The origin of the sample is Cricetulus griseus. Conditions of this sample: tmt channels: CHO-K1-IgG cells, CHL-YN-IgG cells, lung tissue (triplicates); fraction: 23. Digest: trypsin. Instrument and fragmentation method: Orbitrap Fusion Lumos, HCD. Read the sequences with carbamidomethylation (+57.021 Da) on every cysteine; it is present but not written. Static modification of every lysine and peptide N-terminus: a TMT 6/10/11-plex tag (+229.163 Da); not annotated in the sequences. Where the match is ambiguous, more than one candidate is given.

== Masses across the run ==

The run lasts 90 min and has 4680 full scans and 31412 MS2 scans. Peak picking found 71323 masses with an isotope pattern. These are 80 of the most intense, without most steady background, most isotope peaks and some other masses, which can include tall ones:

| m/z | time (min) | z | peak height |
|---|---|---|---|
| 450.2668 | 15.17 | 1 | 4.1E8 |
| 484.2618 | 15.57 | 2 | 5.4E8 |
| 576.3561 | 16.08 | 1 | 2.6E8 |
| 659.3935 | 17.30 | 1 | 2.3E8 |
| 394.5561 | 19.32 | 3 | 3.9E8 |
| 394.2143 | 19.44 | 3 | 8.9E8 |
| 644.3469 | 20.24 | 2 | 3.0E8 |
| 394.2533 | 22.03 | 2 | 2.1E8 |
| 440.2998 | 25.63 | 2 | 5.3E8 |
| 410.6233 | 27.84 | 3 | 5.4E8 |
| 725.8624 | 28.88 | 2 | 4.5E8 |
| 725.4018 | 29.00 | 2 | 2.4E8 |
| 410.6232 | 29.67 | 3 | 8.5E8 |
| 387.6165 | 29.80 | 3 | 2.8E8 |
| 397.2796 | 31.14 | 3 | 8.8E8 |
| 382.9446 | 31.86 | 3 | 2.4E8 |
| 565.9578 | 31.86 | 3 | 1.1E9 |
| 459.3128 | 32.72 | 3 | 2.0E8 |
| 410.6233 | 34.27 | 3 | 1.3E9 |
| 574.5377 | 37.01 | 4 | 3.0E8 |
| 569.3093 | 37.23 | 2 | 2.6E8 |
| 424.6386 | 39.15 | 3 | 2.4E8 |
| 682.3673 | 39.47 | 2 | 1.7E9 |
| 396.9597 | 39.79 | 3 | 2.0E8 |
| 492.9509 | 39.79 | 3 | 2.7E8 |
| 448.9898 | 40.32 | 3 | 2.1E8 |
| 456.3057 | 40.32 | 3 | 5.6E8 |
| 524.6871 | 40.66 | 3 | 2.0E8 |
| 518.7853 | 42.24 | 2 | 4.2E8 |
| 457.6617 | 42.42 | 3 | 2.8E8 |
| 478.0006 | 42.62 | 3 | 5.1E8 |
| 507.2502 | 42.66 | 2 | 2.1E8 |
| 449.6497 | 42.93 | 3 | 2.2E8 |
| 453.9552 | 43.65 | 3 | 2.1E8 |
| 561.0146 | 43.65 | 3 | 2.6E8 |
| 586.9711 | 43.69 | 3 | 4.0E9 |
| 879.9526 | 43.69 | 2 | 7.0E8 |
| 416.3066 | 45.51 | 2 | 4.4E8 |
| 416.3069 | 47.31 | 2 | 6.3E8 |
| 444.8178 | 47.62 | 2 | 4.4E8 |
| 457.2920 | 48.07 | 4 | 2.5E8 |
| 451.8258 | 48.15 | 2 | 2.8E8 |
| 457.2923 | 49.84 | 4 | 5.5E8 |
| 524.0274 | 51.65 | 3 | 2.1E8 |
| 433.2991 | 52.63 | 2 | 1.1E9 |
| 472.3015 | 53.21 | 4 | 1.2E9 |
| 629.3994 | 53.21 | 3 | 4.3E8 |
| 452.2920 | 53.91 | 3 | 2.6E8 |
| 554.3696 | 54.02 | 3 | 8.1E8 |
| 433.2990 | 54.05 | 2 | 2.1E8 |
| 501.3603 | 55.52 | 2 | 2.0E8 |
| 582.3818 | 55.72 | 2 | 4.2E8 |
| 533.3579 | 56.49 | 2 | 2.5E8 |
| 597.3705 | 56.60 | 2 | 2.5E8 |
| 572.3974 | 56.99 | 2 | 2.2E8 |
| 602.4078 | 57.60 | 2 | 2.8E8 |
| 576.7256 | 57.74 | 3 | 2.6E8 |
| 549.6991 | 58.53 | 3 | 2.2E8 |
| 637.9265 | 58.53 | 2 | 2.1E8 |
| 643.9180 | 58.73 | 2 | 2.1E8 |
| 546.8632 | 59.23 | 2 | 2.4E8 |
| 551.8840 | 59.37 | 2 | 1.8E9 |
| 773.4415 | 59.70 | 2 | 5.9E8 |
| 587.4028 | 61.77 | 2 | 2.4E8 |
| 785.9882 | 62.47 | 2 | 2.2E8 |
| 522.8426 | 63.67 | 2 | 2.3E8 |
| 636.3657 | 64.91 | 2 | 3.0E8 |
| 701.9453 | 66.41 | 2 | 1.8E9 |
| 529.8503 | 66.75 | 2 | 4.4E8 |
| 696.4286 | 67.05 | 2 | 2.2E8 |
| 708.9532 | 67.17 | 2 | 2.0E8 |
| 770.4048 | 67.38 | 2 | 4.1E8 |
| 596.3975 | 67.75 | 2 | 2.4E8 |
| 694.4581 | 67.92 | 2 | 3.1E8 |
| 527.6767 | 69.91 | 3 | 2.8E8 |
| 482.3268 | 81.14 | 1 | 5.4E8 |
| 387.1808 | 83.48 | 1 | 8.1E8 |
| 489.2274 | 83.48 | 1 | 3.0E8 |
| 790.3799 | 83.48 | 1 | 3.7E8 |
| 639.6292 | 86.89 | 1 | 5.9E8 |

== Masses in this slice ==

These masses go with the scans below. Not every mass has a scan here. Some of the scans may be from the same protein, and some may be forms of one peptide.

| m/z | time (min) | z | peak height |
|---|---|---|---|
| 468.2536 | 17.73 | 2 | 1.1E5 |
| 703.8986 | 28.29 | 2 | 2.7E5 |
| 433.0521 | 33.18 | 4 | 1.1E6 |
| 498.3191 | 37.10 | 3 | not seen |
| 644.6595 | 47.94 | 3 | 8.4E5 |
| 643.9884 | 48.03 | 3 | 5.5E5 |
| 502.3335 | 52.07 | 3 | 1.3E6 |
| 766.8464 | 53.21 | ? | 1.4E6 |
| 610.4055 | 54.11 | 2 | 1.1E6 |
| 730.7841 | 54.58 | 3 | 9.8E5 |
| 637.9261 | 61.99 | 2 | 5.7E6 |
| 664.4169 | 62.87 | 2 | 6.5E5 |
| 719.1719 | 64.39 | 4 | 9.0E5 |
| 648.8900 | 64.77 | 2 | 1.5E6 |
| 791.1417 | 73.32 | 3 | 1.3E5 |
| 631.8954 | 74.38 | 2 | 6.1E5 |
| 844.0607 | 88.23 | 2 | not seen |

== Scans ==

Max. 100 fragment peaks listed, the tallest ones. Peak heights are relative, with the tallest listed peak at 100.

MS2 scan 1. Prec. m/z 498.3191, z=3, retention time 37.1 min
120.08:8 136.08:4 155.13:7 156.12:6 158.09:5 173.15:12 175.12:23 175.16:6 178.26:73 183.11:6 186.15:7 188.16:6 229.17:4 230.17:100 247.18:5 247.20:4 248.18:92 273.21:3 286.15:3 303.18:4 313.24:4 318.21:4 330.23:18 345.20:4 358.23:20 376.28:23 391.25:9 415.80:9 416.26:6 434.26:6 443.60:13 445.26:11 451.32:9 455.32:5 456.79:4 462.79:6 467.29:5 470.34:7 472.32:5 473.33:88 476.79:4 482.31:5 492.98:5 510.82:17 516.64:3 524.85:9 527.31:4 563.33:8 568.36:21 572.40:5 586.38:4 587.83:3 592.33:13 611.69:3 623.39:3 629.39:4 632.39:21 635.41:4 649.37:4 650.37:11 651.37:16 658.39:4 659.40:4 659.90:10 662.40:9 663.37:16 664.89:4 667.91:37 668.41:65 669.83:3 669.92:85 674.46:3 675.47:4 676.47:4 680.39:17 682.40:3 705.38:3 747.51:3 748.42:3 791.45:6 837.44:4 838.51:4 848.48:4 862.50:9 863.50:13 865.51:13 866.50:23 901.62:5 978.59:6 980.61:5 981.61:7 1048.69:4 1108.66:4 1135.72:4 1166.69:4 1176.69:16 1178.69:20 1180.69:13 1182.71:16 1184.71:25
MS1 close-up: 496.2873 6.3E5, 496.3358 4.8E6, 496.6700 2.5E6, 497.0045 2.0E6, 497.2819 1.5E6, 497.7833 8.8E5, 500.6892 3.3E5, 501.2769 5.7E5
Best hit: QSFAKPK (almost certain, 99%)
Source protein: Twinfilin-1 (Twf1, A0A3L7IAN7)
Assignments: tag ion 230.17; y(2) 473.33; y(1) 376.28; y(6)++ 568.36; b(1) 358.23; a(1) 330.23; b(5)++ 510.82; b(4) 663.37; b(3) 592.33; b(2) 445.26; y(4)++ 451.32; y(5)++ 524.85; y(3)++ 415.80; immonium F 120.08; y(2)-H2O 455.32; y(4) 901.62; y(6) 1135.72; y(5) 1048.69

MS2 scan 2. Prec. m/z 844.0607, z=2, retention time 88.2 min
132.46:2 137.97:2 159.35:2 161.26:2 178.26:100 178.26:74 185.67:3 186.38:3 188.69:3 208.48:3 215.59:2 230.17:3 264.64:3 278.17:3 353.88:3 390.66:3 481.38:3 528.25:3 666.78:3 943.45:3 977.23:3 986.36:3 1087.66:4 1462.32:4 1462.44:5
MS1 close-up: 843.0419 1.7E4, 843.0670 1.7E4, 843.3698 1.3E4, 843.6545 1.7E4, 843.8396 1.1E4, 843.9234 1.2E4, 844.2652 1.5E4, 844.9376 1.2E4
Best hit: none found

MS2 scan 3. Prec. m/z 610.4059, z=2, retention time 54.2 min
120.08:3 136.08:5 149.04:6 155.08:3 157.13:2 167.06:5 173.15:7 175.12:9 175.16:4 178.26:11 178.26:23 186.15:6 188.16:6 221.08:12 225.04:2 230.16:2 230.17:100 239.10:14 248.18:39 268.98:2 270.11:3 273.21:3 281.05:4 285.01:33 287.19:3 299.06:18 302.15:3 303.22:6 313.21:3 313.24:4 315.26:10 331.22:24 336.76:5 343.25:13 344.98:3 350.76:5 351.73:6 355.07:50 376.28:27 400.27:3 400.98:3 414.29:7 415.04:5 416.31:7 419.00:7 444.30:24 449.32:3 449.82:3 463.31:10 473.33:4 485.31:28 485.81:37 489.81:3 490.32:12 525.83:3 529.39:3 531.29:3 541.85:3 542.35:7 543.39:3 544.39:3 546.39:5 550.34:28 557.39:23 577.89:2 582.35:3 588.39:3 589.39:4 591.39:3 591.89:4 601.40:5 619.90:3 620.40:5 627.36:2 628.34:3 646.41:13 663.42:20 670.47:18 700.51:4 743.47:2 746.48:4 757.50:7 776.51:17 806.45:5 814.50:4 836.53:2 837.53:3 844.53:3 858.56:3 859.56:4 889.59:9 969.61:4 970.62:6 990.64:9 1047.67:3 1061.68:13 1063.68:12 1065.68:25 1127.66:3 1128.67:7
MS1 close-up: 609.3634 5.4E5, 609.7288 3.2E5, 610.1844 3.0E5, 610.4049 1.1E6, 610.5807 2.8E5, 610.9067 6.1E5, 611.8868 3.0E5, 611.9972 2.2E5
Best hit: TLLLSSK (highly likely, 95%)
Source protein: Copine-1 (LOC100756430, A0A9J7H1G1)
Assignments: tag ion 230.17; y(3) 550.34; y(1) 376.28; b(2) 444.30; b(1) 331.22; b(3) 557.39; y(4) 663.42; b(4) 670.47; y(5) 776.51; y(2) 463.31; y(6) 889.59; a(2) 416.31; b(5) 757.50; a(1) 303.22; precursor-H2O++ 601.40; a(3) 529.39; b(6) 844.53
Probable second peptide in the scan: LKPGDLVGVNK, charge 3, m/z 609.73; its peaks: y(2) 490.32; y(3) 589.39; y(4) 646.41; b(2) 700.51; y(6) 858.56; b(5) 969.61; y(9) 1127.66

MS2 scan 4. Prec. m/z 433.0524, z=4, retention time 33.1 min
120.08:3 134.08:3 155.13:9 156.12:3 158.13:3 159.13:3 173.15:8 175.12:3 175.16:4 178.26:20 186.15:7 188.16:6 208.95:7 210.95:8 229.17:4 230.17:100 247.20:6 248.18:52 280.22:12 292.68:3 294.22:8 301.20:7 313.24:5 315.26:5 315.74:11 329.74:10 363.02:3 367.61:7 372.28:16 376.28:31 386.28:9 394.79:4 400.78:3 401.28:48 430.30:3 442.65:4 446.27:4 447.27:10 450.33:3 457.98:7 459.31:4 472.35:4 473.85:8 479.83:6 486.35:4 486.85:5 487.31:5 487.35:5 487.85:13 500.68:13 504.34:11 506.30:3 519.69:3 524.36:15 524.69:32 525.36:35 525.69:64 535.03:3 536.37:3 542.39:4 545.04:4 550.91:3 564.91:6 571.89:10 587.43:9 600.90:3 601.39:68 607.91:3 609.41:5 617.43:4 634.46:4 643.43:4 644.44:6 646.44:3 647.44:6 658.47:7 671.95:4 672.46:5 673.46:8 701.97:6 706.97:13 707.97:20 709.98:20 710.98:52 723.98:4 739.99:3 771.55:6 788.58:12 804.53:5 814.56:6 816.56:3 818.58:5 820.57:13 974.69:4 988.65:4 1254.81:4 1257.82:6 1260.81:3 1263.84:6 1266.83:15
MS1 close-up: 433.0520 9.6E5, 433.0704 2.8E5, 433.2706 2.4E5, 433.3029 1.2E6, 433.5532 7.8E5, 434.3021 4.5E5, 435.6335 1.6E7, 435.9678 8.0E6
Best hit: KALKPQK (almost certain, 99%)
Source protein: DNA topoisomerase 2-alpha (TOP2A, P41515)
Assignments: tag ion 230.17; y(3) 601.39; y(1) 376.28; y(2) 504.34; b(2)++ 329.74; y(6)++ 571.89; b(3)++ 386.28; b(1) 587.43; b(1)++ 294.22; b(2) 658.47; y(3)++ 301.20; b(3) 771.55; b(4)++ 564.91; y(4)++ 479.83; y(2)-NH3 487.31; y(5)++ 536.37; y(3)-NH3++ 292.68

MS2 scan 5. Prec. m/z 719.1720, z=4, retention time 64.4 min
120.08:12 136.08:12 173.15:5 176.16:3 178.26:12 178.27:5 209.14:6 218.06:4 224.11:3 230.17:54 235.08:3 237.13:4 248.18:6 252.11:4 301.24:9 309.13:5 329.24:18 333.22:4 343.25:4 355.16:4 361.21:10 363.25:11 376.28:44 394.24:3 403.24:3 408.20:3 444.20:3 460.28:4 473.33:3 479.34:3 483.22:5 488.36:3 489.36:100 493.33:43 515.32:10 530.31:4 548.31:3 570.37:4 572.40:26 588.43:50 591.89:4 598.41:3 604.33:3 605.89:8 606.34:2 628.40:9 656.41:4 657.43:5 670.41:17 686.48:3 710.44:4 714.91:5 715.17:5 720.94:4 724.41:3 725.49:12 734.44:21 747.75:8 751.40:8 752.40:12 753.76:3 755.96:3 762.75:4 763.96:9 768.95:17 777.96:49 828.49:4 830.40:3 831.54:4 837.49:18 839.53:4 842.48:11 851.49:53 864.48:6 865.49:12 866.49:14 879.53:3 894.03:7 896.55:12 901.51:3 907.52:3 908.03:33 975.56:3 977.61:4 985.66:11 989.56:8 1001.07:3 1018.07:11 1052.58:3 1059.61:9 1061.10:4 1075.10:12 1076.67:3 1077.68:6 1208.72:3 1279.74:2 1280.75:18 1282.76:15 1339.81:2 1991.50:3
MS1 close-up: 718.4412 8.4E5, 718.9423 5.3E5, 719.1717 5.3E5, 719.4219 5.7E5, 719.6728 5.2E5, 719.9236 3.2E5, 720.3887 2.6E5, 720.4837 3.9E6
Best hit: VWIKPGAEQSFLYGNHVLK (almost certain, 99%)
Source protein: 60S ribosome subunit biogenesis protein NIP7 homolog (LOC100771208, A0A8C2LLW7)
Assignments: y(2) 489.36; tag ion 230.17; b(11)++ 851.49; y(3) 588.43; b(10)++ 777.96; y(1) 376.28; b(4)++ 493.33; b(12)++ 908.03; b(9)++ 734.44; b(1) 329.24; b(10)-H2O++ 768.95; b(8)++ 670.41; immonium Y 136.08; y(6) 896.55; b(15)++ 1075.10; y(4) 725.49; immonium F 120.08; b(11)-H2O++ 842.48; b(4) 985.66; b(14)++ 1018.07; y(4)++ 363.25; b(2) 515.32; y(7) 1059.61; b(3) 628.40; a(1) 301.24; b(7)++ 605.89; b(13)++ 989.56; internal HV-CO 209.14; precursor-NH3++++ isotope 715.17; precursor-NH3++++ 714.91; internal GNH 309.13; internal PGAEQ 483.22; internal WIK 657.43; internal PGAE 355.16; y(7)++ 530.31; b(6)++ 570.37; internal NH 252.11; internal HV 237.13; y(5) 839.53; b(16)+++ 762.75; y(6)-NH3 879.53; internal GNHV 408.20; internal NH-CO 224.11; b(8) 1339.81
Probable second peptide in the scan: MVSGFIPVK, charge 2, m/z 718.44; its peaks: b(2) 460.28; y(3) 572.40; b(4) 604.33; b(5) 751.40; b(6) 864.48

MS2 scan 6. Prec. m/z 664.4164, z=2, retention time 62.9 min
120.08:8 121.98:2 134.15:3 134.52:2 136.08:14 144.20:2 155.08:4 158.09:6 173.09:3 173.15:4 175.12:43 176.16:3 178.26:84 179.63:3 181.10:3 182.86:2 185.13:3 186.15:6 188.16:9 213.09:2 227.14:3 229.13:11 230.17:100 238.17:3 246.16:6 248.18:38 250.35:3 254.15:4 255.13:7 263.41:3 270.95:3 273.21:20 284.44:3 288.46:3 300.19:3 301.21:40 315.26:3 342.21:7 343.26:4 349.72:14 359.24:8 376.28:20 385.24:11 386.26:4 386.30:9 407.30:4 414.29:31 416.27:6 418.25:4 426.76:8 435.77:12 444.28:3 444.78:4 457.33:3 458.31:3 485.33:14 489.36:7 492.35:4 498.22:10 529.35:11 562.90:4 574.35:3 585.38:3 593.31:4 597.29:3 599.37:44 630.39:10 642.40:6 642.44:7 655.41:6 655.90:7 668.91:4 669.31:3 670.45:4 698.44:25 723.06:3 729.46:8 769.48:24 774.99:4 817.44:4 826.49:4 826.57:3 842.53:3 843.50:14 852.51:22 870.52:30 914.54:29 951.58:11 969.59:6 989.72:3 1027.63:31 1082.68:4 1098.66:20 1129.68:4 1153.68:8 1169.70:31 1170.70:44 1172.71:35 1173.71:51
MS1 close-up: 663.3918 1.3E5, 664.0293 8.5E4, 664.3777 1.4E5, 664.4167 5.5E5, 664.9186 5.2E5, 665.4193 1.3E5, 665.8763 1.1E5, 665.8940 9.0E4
Best hit: ALANVATVLAR (almost certain, 99%)
Source protein: Nicastrin (Ncstn, A0A8C2QG42)
Assignments: tag ion 230.17; b(4) 599.37; y(1) 175.12; b(1) 301.21; y(10) 1027.63; b(2) 414.29; b(7) 870.52; y(9) 914.54; b(5) 698.44; b(6) 769.48; b(7)-H2O 852.51; a(1) 273.21; y(8) 843.50; b(3) 485.33; b(8)-H2O 951.58; y(2)-NH3 229.13; internal ATVL 385.24; y(6) 630.39; a(2) 386.30; y(7) 729.46; y(3) 359.24; y(3)-NH3 342.21; precursor-NH3++ 655.90; precursor-H2O++ 655.41; b(8) 969.59; y(1)-NH3 158.09; y(2) 246.16; a(5) 670.45; b(9) 1082.68; a(7) 842.53; a(3) 457.33; y(4) 458.31

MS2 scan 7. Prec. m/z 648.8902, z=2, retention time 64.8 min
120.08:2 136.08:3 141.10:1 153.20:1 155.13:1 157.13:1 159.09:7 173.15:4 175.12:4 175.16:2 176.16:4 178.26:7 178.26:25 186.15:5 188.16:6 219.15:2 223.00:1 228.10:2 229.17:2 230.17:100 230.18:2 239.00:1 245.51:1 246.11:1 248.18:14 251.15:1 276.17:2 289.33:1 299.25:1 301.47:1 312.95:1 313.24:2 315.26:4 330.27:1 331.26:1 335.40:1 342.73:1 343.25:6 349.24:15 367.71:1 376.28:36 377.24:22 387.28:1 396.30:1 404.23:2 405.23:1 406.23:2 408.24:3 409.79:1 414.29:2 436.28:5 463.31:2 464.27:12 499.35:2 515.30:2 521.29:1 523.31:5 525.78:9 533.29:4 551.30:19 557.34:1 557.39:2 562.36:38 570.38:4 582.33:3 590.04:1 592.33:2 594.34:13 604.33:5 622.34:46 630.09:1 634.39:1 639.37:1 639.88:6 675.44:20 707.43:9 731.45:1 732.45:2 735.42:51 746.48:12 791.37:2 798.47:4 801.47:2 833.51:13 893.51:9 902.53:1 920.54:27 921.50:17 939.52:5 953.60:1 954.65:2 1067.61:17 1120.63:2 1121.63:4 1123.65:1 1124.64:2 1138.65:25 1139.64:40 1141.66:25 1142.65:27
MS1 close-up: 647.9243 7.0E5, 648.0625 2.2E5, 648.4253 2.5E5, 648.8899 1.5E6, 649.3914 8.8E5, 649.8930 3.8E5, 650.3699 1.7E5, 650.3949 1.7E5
Best hit: FSSALWK (almost certain, 99%)
Source protein: Dehydrogenase/reductase SDR family member 4 (LOC100771290, A0A8C2MM31)
Assignments: tag ion 230.17; b(5) 735.42; b(4) 622.34; y(2) 562.36; y(1) 376.28; y(6) 920.54; b(1) 377.24; y(3) 675.44; b(3) 551.30; b(6) 921.50; a(1) 349.24; y(5) 833.51; a(4) 594.34; b(2) 464.27; y(4) 746.48; a(5) 707.43; a(6) 893.51; immonium W 159.09; precursor-H2O++ 639.88; a(3) 523.31; b(4)-H2O 604.33; a(2) 436.28; b(3)-H2O 533.29; immonium F 120.08; internal SSA-H2O 228.10; y(6)-H2O 902.53; internal SSA 246.11

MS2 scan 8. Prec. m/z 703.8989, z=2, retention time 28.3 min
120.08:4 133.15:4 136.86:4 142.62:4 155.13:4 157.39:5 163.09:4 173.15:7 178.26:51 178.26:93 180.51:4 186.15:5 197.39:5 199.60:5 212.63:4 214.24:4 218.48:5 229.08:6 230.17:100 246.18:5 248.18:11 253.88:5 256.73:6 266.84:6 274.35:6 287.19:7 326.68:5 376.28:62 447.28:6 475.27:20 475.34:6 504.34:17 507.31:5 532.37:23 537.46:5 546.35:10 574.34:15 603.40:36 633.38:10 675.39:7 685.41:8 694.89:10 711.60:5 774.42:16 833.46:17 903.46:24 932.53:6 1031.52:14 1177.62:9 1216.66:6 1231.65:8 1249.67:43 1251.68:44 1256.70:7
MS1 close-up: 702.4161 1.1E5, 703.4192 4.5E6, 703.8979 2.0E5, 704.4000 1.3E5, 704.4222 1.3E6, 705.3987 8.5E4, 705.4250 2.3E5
Best hit: GSTVEAEQK (almost certain, 99%)
Source protein: Protein enabled homolog (Enah, A0A9J7G2B2)
Assignments: tag ion 230.17; y(1) 376.28; b(7) 903.46; b(3) 475.27; y(5) 833.46; y(2) 504.34; b(6) 774.42; b(4) 574.34; b(8) 1031.52; y(3) 633.38; precursor-H2O++ 694.89; a(4) 546.35; b(1) 287.19; a(3) 447.28; y(6) 932.53

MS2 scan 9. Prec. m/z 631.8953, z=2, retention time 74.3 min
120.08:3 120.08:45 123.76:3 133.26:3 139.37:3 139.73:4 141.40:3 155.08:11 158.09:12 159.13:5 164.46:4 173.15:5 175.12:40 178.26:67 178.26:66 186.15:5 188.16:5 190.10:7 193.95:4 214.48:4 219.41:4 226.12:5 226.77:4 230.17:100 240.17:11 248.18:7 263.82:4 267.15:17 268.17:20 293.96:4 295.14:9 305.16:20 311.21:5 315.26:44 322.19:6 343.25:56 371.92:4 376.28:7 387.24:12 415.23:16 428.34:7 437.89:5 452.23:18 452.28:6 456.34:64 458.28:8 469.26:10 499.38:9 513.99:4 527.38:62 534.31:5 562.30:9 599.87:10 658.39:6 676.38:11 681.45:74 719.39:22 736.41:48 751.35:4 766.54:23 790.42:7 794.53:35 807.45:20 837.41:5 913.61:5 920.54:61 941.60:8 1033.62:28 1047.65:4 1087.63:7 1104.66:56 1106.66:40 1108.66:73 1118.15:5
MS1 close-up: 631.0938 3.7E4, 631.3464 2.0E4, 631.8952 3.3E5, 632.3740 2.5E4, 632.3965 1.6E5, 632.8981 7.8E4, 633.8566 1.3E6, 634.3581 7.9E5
Best hit: ILAPGIFFR (almost certain, 99%)
Source protein: Dehydrogenase/reductase SDR family member 7B (Dhrs7b, A0A8C2QP69)
Assignments: tag ion 230.17; b(5) 681.45; b(2) 456.34; b(3) 527.38; y(8) 920.54; b(1) 343.25; y(6) 736.41; immonium F 120.08; a(1) 315.26; y(1) 175.12; b(6) 794.53; a(6) 766.54; y(6)-NH3 719.39; internal PGI 268.17; y(7) 807.45; y(2)-NH3 305.16; y(3)-NH3 452.23; internal FF-CO 267.15; internal PGIF 415.23; y(1)-NH3 158.09; internal PG 155.08; y(3) 469.26; internal FF 295.14; a(3) 499.38; internal PGIFF 562.30; b(7) 941.60; y(7)-NH3 790.42; a(2) 428.34; y(2) 322.19; a(7) 913.61; internal APG 226.12

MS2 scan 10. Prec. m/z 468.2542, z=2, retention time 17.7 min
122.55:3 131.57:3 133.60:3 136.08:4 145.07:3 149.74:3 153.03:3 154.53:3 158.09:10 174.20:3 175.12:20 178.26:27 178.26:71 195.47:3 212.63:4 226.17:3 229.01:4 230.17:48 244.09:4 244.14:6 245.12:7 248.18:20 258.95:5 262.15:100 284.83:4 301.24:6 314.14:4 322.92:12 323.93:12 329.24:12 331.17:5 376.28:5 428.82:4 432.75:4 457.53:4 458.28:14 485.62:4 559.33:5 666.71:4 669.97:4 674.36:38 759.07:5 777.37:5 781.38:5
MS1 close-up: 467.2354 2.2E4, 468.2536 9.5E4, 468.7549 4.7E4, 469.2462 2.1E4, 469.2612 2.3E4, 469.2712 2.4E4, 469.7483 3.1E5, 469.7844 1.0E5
Best hit: no reliable match

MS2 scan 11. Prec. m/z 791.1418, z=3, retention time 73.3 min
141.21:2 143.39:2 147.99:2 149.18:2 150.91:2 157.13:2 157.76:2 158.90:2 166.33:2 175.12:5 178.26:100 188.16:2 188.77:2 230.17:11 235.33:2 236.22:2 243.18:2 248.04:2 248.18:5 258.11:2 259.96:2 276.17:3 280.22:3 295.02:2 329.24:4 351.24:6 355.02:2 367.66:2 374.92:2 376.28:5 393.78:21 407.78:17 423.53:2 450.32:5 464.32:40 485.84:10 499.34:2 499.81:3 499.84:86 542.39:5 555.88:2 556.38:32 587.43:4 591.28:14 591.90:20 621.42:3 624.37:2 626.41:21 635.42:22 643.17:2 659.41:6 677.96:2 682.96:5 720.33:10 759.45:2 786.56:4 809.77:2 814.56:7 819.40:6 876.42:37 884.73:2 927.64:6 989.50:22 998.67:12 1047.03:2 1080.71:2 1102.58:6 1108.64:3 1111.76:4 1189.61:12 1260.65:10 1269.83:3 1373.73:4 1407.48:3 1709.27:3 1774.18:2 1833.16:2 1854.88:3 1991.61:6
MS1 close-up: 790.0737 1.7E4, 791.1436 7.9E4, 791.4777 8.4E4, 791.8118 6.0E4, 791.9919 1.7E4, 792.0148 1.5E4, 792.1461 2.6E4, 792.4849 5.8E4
Best hit: KGGILAIASLIGVEGGNSTR (almost certain, 99%)
Source protein: Serine/threonine-protein kinase mTOR (Mtor, A0A9J7F8T9)
Assignments: b(6)++ 499.84; b(5)++ 464.32; y(9) 876.42; b(7)++ 556.38; y(10) 989.50; b(9)++ 635.42; b(9)-H2O++ 626.41; b(8)++ 591.90; b(4)++ 407.78; y(6) 591.28; b(6) 998.67; y(12) 1189.61; tag ion 230.17; y(13) 1260.65; y(7) 720.33; b(4) 814.56; b(3)++ 351.24; b(5) 927.64; y(8) 819.40; y(11) 1102.58; b(10)-H2O++ 682.96; y(1) 175.12; b(7) 1111.76; y(14) 1373.73; b(1) 587.43; a(4) 786.56; y(2) 276.17; b(9) 1269.83

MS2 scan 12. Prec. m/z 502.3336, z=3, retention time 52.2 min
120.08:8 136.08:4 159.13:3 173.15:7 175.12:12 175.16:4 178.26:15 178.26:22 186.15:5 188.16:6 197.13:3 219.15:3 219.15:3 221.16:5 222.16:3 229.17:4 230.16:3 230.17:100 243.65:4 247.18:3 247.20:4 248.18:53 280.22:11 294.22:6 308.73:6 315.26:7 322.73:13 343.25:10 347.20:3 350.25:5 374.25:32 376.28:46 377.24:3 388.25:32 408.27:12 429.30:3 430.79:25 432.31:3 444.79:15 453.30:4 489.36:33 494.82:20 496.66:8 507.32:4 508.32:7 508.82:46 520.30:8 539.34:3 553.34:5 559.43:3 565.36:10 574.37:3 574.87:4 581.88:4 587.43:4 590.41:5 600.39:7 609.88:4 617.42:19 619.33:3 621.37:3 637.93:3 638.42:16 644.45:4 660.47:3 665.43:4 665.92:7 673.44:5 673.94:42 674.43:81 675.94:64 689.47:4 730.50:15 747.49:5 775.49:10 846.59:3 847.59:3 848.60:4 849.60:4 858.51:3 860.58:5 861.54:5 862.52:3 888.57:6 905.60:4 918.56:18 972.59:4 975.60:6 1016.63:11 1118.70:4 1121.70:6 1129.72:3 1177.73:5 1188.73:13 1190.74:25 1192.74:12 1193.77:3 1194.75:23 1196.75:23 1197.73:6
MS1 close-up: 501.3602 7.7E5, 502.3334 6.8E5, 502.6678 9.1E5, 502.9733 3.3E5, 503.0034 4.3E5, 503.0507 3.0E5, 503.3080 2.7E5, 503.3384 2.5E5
Best hit: KGMLQLK (almost certain, 99%)
Source protein: Focal adhesion kinase 1 (Ptk2, A0A9J7K5K0)
Assignments: tag ion 230.17; y(1) 376.28; b(5)++ 508.82; y(2) 489.36; b(3)++ 388.25; y(3) 617.42; y(6) 918.56; b(4)++ 444.79; y(4) 730.50; b(2)++ 322.73; b(5) 1016.63; b(3) 775.49; b(6)++ 565.36; precursor-NH3+++ 496.66; y(3)-NH3 600.39; b(4) 888.57; b(1)++ 294.22; a(3) 747.49; a(4) 860.58; y(5) 861.54; b(1) 587.43; b(2) 644.45; b(6) 1129.72; a(1) 559.43

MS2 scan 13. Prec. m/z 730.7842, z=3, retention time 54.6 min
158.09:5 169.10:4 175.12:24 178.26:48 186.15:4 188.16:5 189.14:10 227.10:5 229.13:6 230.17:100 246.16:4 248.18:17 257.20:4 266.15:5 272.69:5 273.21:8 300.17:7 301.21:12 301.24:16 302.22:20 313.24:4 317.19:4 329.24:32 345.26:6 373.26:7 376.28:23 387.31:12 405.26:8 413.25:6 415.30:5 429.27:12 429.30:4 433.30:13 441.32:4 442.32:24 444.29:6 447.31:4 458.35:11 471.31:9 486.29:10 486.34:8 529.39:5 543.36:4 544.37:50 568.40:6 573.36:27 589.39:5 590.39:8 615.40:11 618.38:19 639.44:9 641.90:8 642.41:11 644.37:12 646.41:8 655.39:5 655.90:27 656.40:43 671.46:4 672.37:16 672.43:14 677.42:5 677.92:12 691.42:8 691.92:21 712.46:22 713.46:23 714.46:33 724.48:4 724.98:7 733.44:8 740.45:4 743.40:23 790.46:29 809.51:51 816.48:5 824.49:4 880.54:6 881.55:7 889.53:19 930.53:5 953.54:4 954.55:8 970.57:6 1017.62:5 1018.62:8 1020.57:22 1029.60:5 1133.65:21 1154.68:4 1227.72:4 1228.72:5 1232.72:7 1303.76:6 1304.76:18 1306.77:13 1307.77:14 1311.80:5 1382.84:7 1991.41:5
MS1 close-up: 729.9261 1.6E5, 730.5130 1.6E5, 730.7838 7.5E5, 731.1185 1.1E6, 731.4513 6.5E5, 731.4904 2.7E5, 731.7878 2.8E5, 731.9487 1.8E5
Best hit: AQGWAPLKAPPAPAK (almost certain, 99%)
Source protein: Copine-1 (LOC100756430, A0A9J7H1G1)
Assignments: tag ion 230.17; y(6) 809.51; y(3) 544.37; b(8)++ isotope 656.40; b(8)++ 655.90; b(5) 743.40; y(1) 376.28; y(5) 712.46; b(4) 672.37; a(4) 644.37; b(1) 301.21; b(2) 429.27; y(4) 615.40; b(3) 486.29; internal APLK 639.44; b(9)++ 691.42; a(1) 273.21; y(6)++ 405.26; y(13)++ 881.55; y(10)++ isotope 724.98; internal PLK 568.40; y(7) 880.54; y(3)++ 272.69; internal APP 266.15; y(2) 447.31; y(10)++ 724.48; b(7) 953.54; y(2)-H2O 429.30
Probable second peptide in the scan: VIMVGSGGVGK, charge 2, m/z 731.45; its peaks: y(2) 433.30; b(2) 442.32; b(3) 573.36; y(4) 589.39; y(5) 646.41; b(4) 672.43; y(6) 733.44; y(7) 790.46; b(6) 816.48; y(8) 889.53; b(8) 930.53; y(9) 1020.57; b(9) 1029.60; y(10) 1133.65

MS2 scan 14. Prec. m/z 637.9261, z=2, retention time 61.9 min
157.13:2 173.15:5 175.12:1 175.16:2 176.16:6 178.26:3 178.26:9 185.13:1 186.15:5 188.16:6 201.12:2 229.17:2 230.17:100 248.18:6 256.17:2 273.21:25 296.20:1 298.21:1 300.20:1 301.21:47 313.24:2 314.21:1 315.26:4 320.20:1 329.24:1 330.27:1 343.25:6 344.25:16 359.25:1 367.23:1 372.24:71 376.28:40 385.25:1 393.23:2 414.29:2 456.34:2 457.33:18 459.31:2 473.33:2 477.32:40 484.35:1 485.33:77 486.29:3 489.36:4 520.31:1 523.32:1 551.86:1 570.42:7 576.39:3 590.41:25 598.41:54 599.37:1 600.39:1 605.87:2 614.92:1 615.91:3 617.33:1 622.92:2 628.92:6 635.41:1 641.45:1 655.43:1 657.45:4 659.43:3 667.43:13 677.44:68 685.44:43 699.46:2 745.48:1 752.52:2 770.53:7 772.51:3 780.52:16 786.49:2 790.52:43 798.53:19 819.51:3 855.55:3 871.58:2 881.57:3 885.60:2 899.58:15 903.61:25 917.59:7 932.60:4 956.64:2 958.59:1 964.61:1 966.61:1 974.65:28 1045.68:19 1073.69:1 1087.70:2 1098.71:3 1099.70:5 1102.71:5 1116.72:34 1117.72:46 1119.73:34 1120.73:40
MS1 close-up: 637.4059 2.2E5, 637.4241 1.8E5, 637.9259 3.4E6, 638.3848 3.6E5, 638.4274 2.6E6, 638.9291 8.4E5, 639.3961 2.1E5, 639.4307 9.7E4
Best hit: AALLSLTK (almost certain, 99%)
Source protein: Dehydrogenase/reductase SDR family member 4 (LOC100771290, A0A8C2MM31)
Assignments: tag ion 230.17; b(3) 485.33; b(2) 372.24; y(4) 677.44; b(4) 598.41; b(1) 301.21; y(5) 790.52; b(5) 685.44; y(1) 376.28; y(2) 477.32; y(7) 974.65; a(1) 273.21; y(3) 590.41; y(6) 903.61; b(6) 798.53; a(3) 457.33; b(6)-H2O 780.52; a(2) 344.25; b(7) 899.58; b(5)-H2O 667.43; a(6) 770.53; a(4) 570.42; precursor-H2O++ 628.92; a(5) 657.45; y(4)-H2O 659.43; b(7)-H2O 881.57; y(5)-H2O 772.51; a(7) 871.58; y(2)-H2O 459.31; internal LS 201.12; y(6)-H2O 885.60; internal AL-CO 157.13; y(7)-H2O 956.64; internal AL 185.13; internal LLS-H2O 296.20; internal ALLS 385.25; y(1)-NH3 359.25; internal LLS 314.21; internal ALL 298.21

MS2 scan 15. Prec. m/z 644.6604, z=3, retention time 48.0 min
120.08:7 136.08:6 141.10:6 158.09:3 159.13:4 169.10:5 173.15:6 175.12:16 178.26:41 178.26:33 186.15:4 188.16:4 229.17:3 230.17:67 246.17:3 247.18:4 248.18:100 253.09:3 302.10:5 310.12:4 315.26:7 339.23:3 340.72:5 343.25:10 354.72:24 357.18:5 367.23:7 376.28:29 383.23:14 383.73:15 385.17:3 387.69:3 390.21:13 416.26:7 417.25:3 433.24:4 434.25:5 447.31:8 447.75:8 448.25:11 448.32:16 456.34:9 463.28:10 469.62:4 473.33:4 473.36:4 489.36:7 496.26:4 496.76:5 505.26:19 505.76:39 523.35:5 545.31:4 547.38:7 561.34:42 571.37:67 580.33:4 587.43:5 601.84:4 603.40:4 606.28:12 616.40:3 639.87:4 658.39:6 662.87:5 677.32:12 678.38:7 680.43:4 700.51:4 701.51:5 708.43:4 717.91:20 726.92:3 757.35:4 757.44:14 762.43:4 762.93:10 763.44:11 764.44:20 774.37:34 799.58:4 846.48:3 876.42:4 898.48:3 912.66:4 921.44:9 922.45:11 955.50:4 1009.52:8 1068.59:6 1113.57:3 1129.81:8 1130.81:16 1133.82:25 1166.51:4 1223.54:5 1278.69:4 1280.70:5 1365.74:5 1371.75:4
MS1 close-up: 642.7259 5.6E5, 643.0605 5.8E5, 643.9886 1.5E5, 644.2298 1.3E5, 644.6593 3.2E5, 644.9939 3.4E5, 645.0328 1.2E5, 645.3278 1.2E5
Best hit: ILDHGEDFPASETNR at M+2 (almost certain, 99%)
Source protein: Endoplasmic reticulum resident protein 29 (Erp29, G3H284)
Assignments: tag ion 230.17; b(3) 571.37; b(7)++ isotope 505.76; y(7) 774.37; b(4)++ 354.72; b(7)++ 505.26; y(1) 175.12; b(5)++ isotope 383.73; b(5)++ 383.23; y(3) 390.21; y(6) 677.32; y(5) 606.28; b(6)++ isotope 448.25; y(8) isotope 922.45; b(1) 343.25; b(2) 456.34; y(8) 921.44; b(6)++ 447.75; b(7) 1009.52; a(1) 315.26; immonium F 120.08; b(7)-H2O++ isotope 496.76; internal GED 302.10; internal DHG 310.12; y(7)-NH3 757.35; b(4) 708.43; b(7)-H2O++ 496.26; a(4) 680.43; y(7)++ 387.69; y(1)-NH3 158.09; internal PASE 385.17

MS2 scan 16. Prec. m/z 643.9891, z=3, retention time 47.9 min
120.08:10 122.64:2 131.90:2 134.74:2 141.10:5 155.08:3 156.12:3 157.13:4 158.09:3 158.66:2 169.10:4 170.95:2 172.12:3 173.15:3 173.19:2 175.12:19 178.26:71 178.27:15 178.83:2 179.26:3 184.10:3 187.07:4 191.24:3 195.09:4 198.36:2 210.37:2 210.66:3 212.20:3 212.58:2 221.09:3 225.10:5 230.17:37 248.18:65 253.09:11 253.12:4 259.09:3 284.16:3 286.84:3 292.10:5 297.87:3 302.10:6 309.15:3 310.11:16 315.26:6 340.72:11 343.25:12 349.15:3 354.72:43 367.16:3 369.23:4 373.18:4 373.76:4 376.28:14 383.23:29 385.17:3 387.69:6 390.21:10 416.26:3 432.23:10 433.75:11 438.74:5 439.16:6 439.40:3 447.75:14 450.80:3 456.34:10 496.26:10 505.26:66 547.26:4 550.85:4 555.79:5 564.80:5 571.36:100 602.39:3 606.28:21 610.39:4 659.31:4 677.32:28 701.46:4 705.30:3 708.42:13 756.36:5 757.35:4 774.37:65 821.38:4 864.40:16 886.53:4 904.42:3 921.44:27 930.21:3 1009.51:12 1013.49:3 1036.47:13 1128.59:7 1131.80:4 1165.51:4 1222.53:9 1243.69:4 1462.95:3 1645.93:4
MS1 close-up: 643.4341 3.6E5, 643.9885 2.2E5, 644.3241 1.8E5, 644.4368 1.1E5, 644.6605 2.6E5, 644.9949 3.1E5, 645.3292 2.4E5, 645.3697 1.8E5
Best hit: ILDHGEDFPASETNR (almost certain, 99%)
Source protein: Endoplasmic reticulum resident protein 29 (Erp29, G3H284)
Assignments: b(3) 571.36; b(7)++ 505.26; y(7) 774.37; b(4)++ 354.72; tag ion 230.17; b(5)++ 383.23; y(6) 677.32; y(8) 921.44; y(5) 606.28; y(1) 175.12; internal DHG 310.11; b(6)++ 447.75; y(9) 1036.47; b(4) 708.42; b(1) 343.25; b(7) 1009.51; internal DH 253.09; immonium F 120.08; y(3) 390.21; b(7)-H2O++ 496.26; b(2) 456.34; y(11) 1222.53; y(7)++ 387.69; a(1) 315.26; internal DHGE 439.16; internal GED 302.10; y(7)-H2O 756.36; internal PA-CO 141.10; internal DH-CO 225.10; b(6)-H2O++ 438.74; y(10) 1165.51; y(7)-NH3 757.35; y(3)-NH3 373.18; internal HG 195.09; internal GE 187.07; internal PA 169.10; y(6)-H2O 659.31; y(8)-NH3 904.42; internal PASE 385.17; y(1)-NH3 158.09

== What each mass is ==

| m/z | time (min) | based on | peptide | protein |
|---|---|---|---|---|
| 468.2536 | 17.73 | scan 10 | unlabelled | - |
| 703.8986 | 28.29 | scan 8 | GSTVEAEQK | Enah |
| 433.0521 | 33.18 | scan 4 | KALKPQK | TOP2A |
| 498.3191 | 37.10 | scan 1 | QSFAKPK | Twf1 |
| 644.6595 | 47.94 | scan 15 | ILDHGEDFPASETNR at M+2 | Erp29 |
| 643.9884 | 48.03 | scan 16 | ILDHGEDFPASETNR | Erp29 |
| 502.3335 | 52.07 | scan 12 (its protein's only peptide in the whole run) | KGMLQLK | Ptk2 (rests on one peptide) |
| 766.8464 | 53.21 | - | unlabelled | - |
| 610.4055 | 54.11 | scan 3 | TLLLSSK | Copine-1 (A0A9J7H1G1) |
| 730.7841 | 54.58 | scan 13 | AQGWAPLKAPPAPAK | Copine-1 (A0A9J7H1G1) |
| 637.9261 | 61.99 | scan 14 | AALLSLTK | Dehydrogenase/reductase SDR family member 4 (A0A8C2MM31) |
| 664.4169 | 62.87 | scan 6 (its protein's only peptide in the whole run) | ALANVATVLAR | Ncstn (rests on one peptide) |
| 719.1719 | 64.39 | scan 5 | VWIKPGAEQSFLYGNHVLK | 60S ribosome subunit biogenesis protein NIP7 homolog (A0A8C2LLW7) |
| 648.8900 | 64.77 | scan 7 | FSSALWK | Dehydrogenase/reductase SDR family member 4 (A0A8C2MM31) |
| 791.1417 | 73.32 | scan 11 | KGGILAIASLIGVEGGNSTR | Mtor |
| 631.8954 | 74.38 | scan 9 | ILAPGIFFR | Dhrs7b |
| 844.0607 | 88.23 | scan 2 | unlabelled | - |

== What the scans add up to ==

- Scans 3 and 13: 2 peptides of Copine-1 (LOC100756430, A0A9J7H1G1). These scans cover residues 70-76 and 1441-1455 of its 1463 residues.
- Scans 7 and 14: 2 peptides of Dehydrogenase/reductase SDR family member 4 (LOC100771290, A0A8C2MM31). These scans cover residues 188-195 and 220-226 of its 279 residues.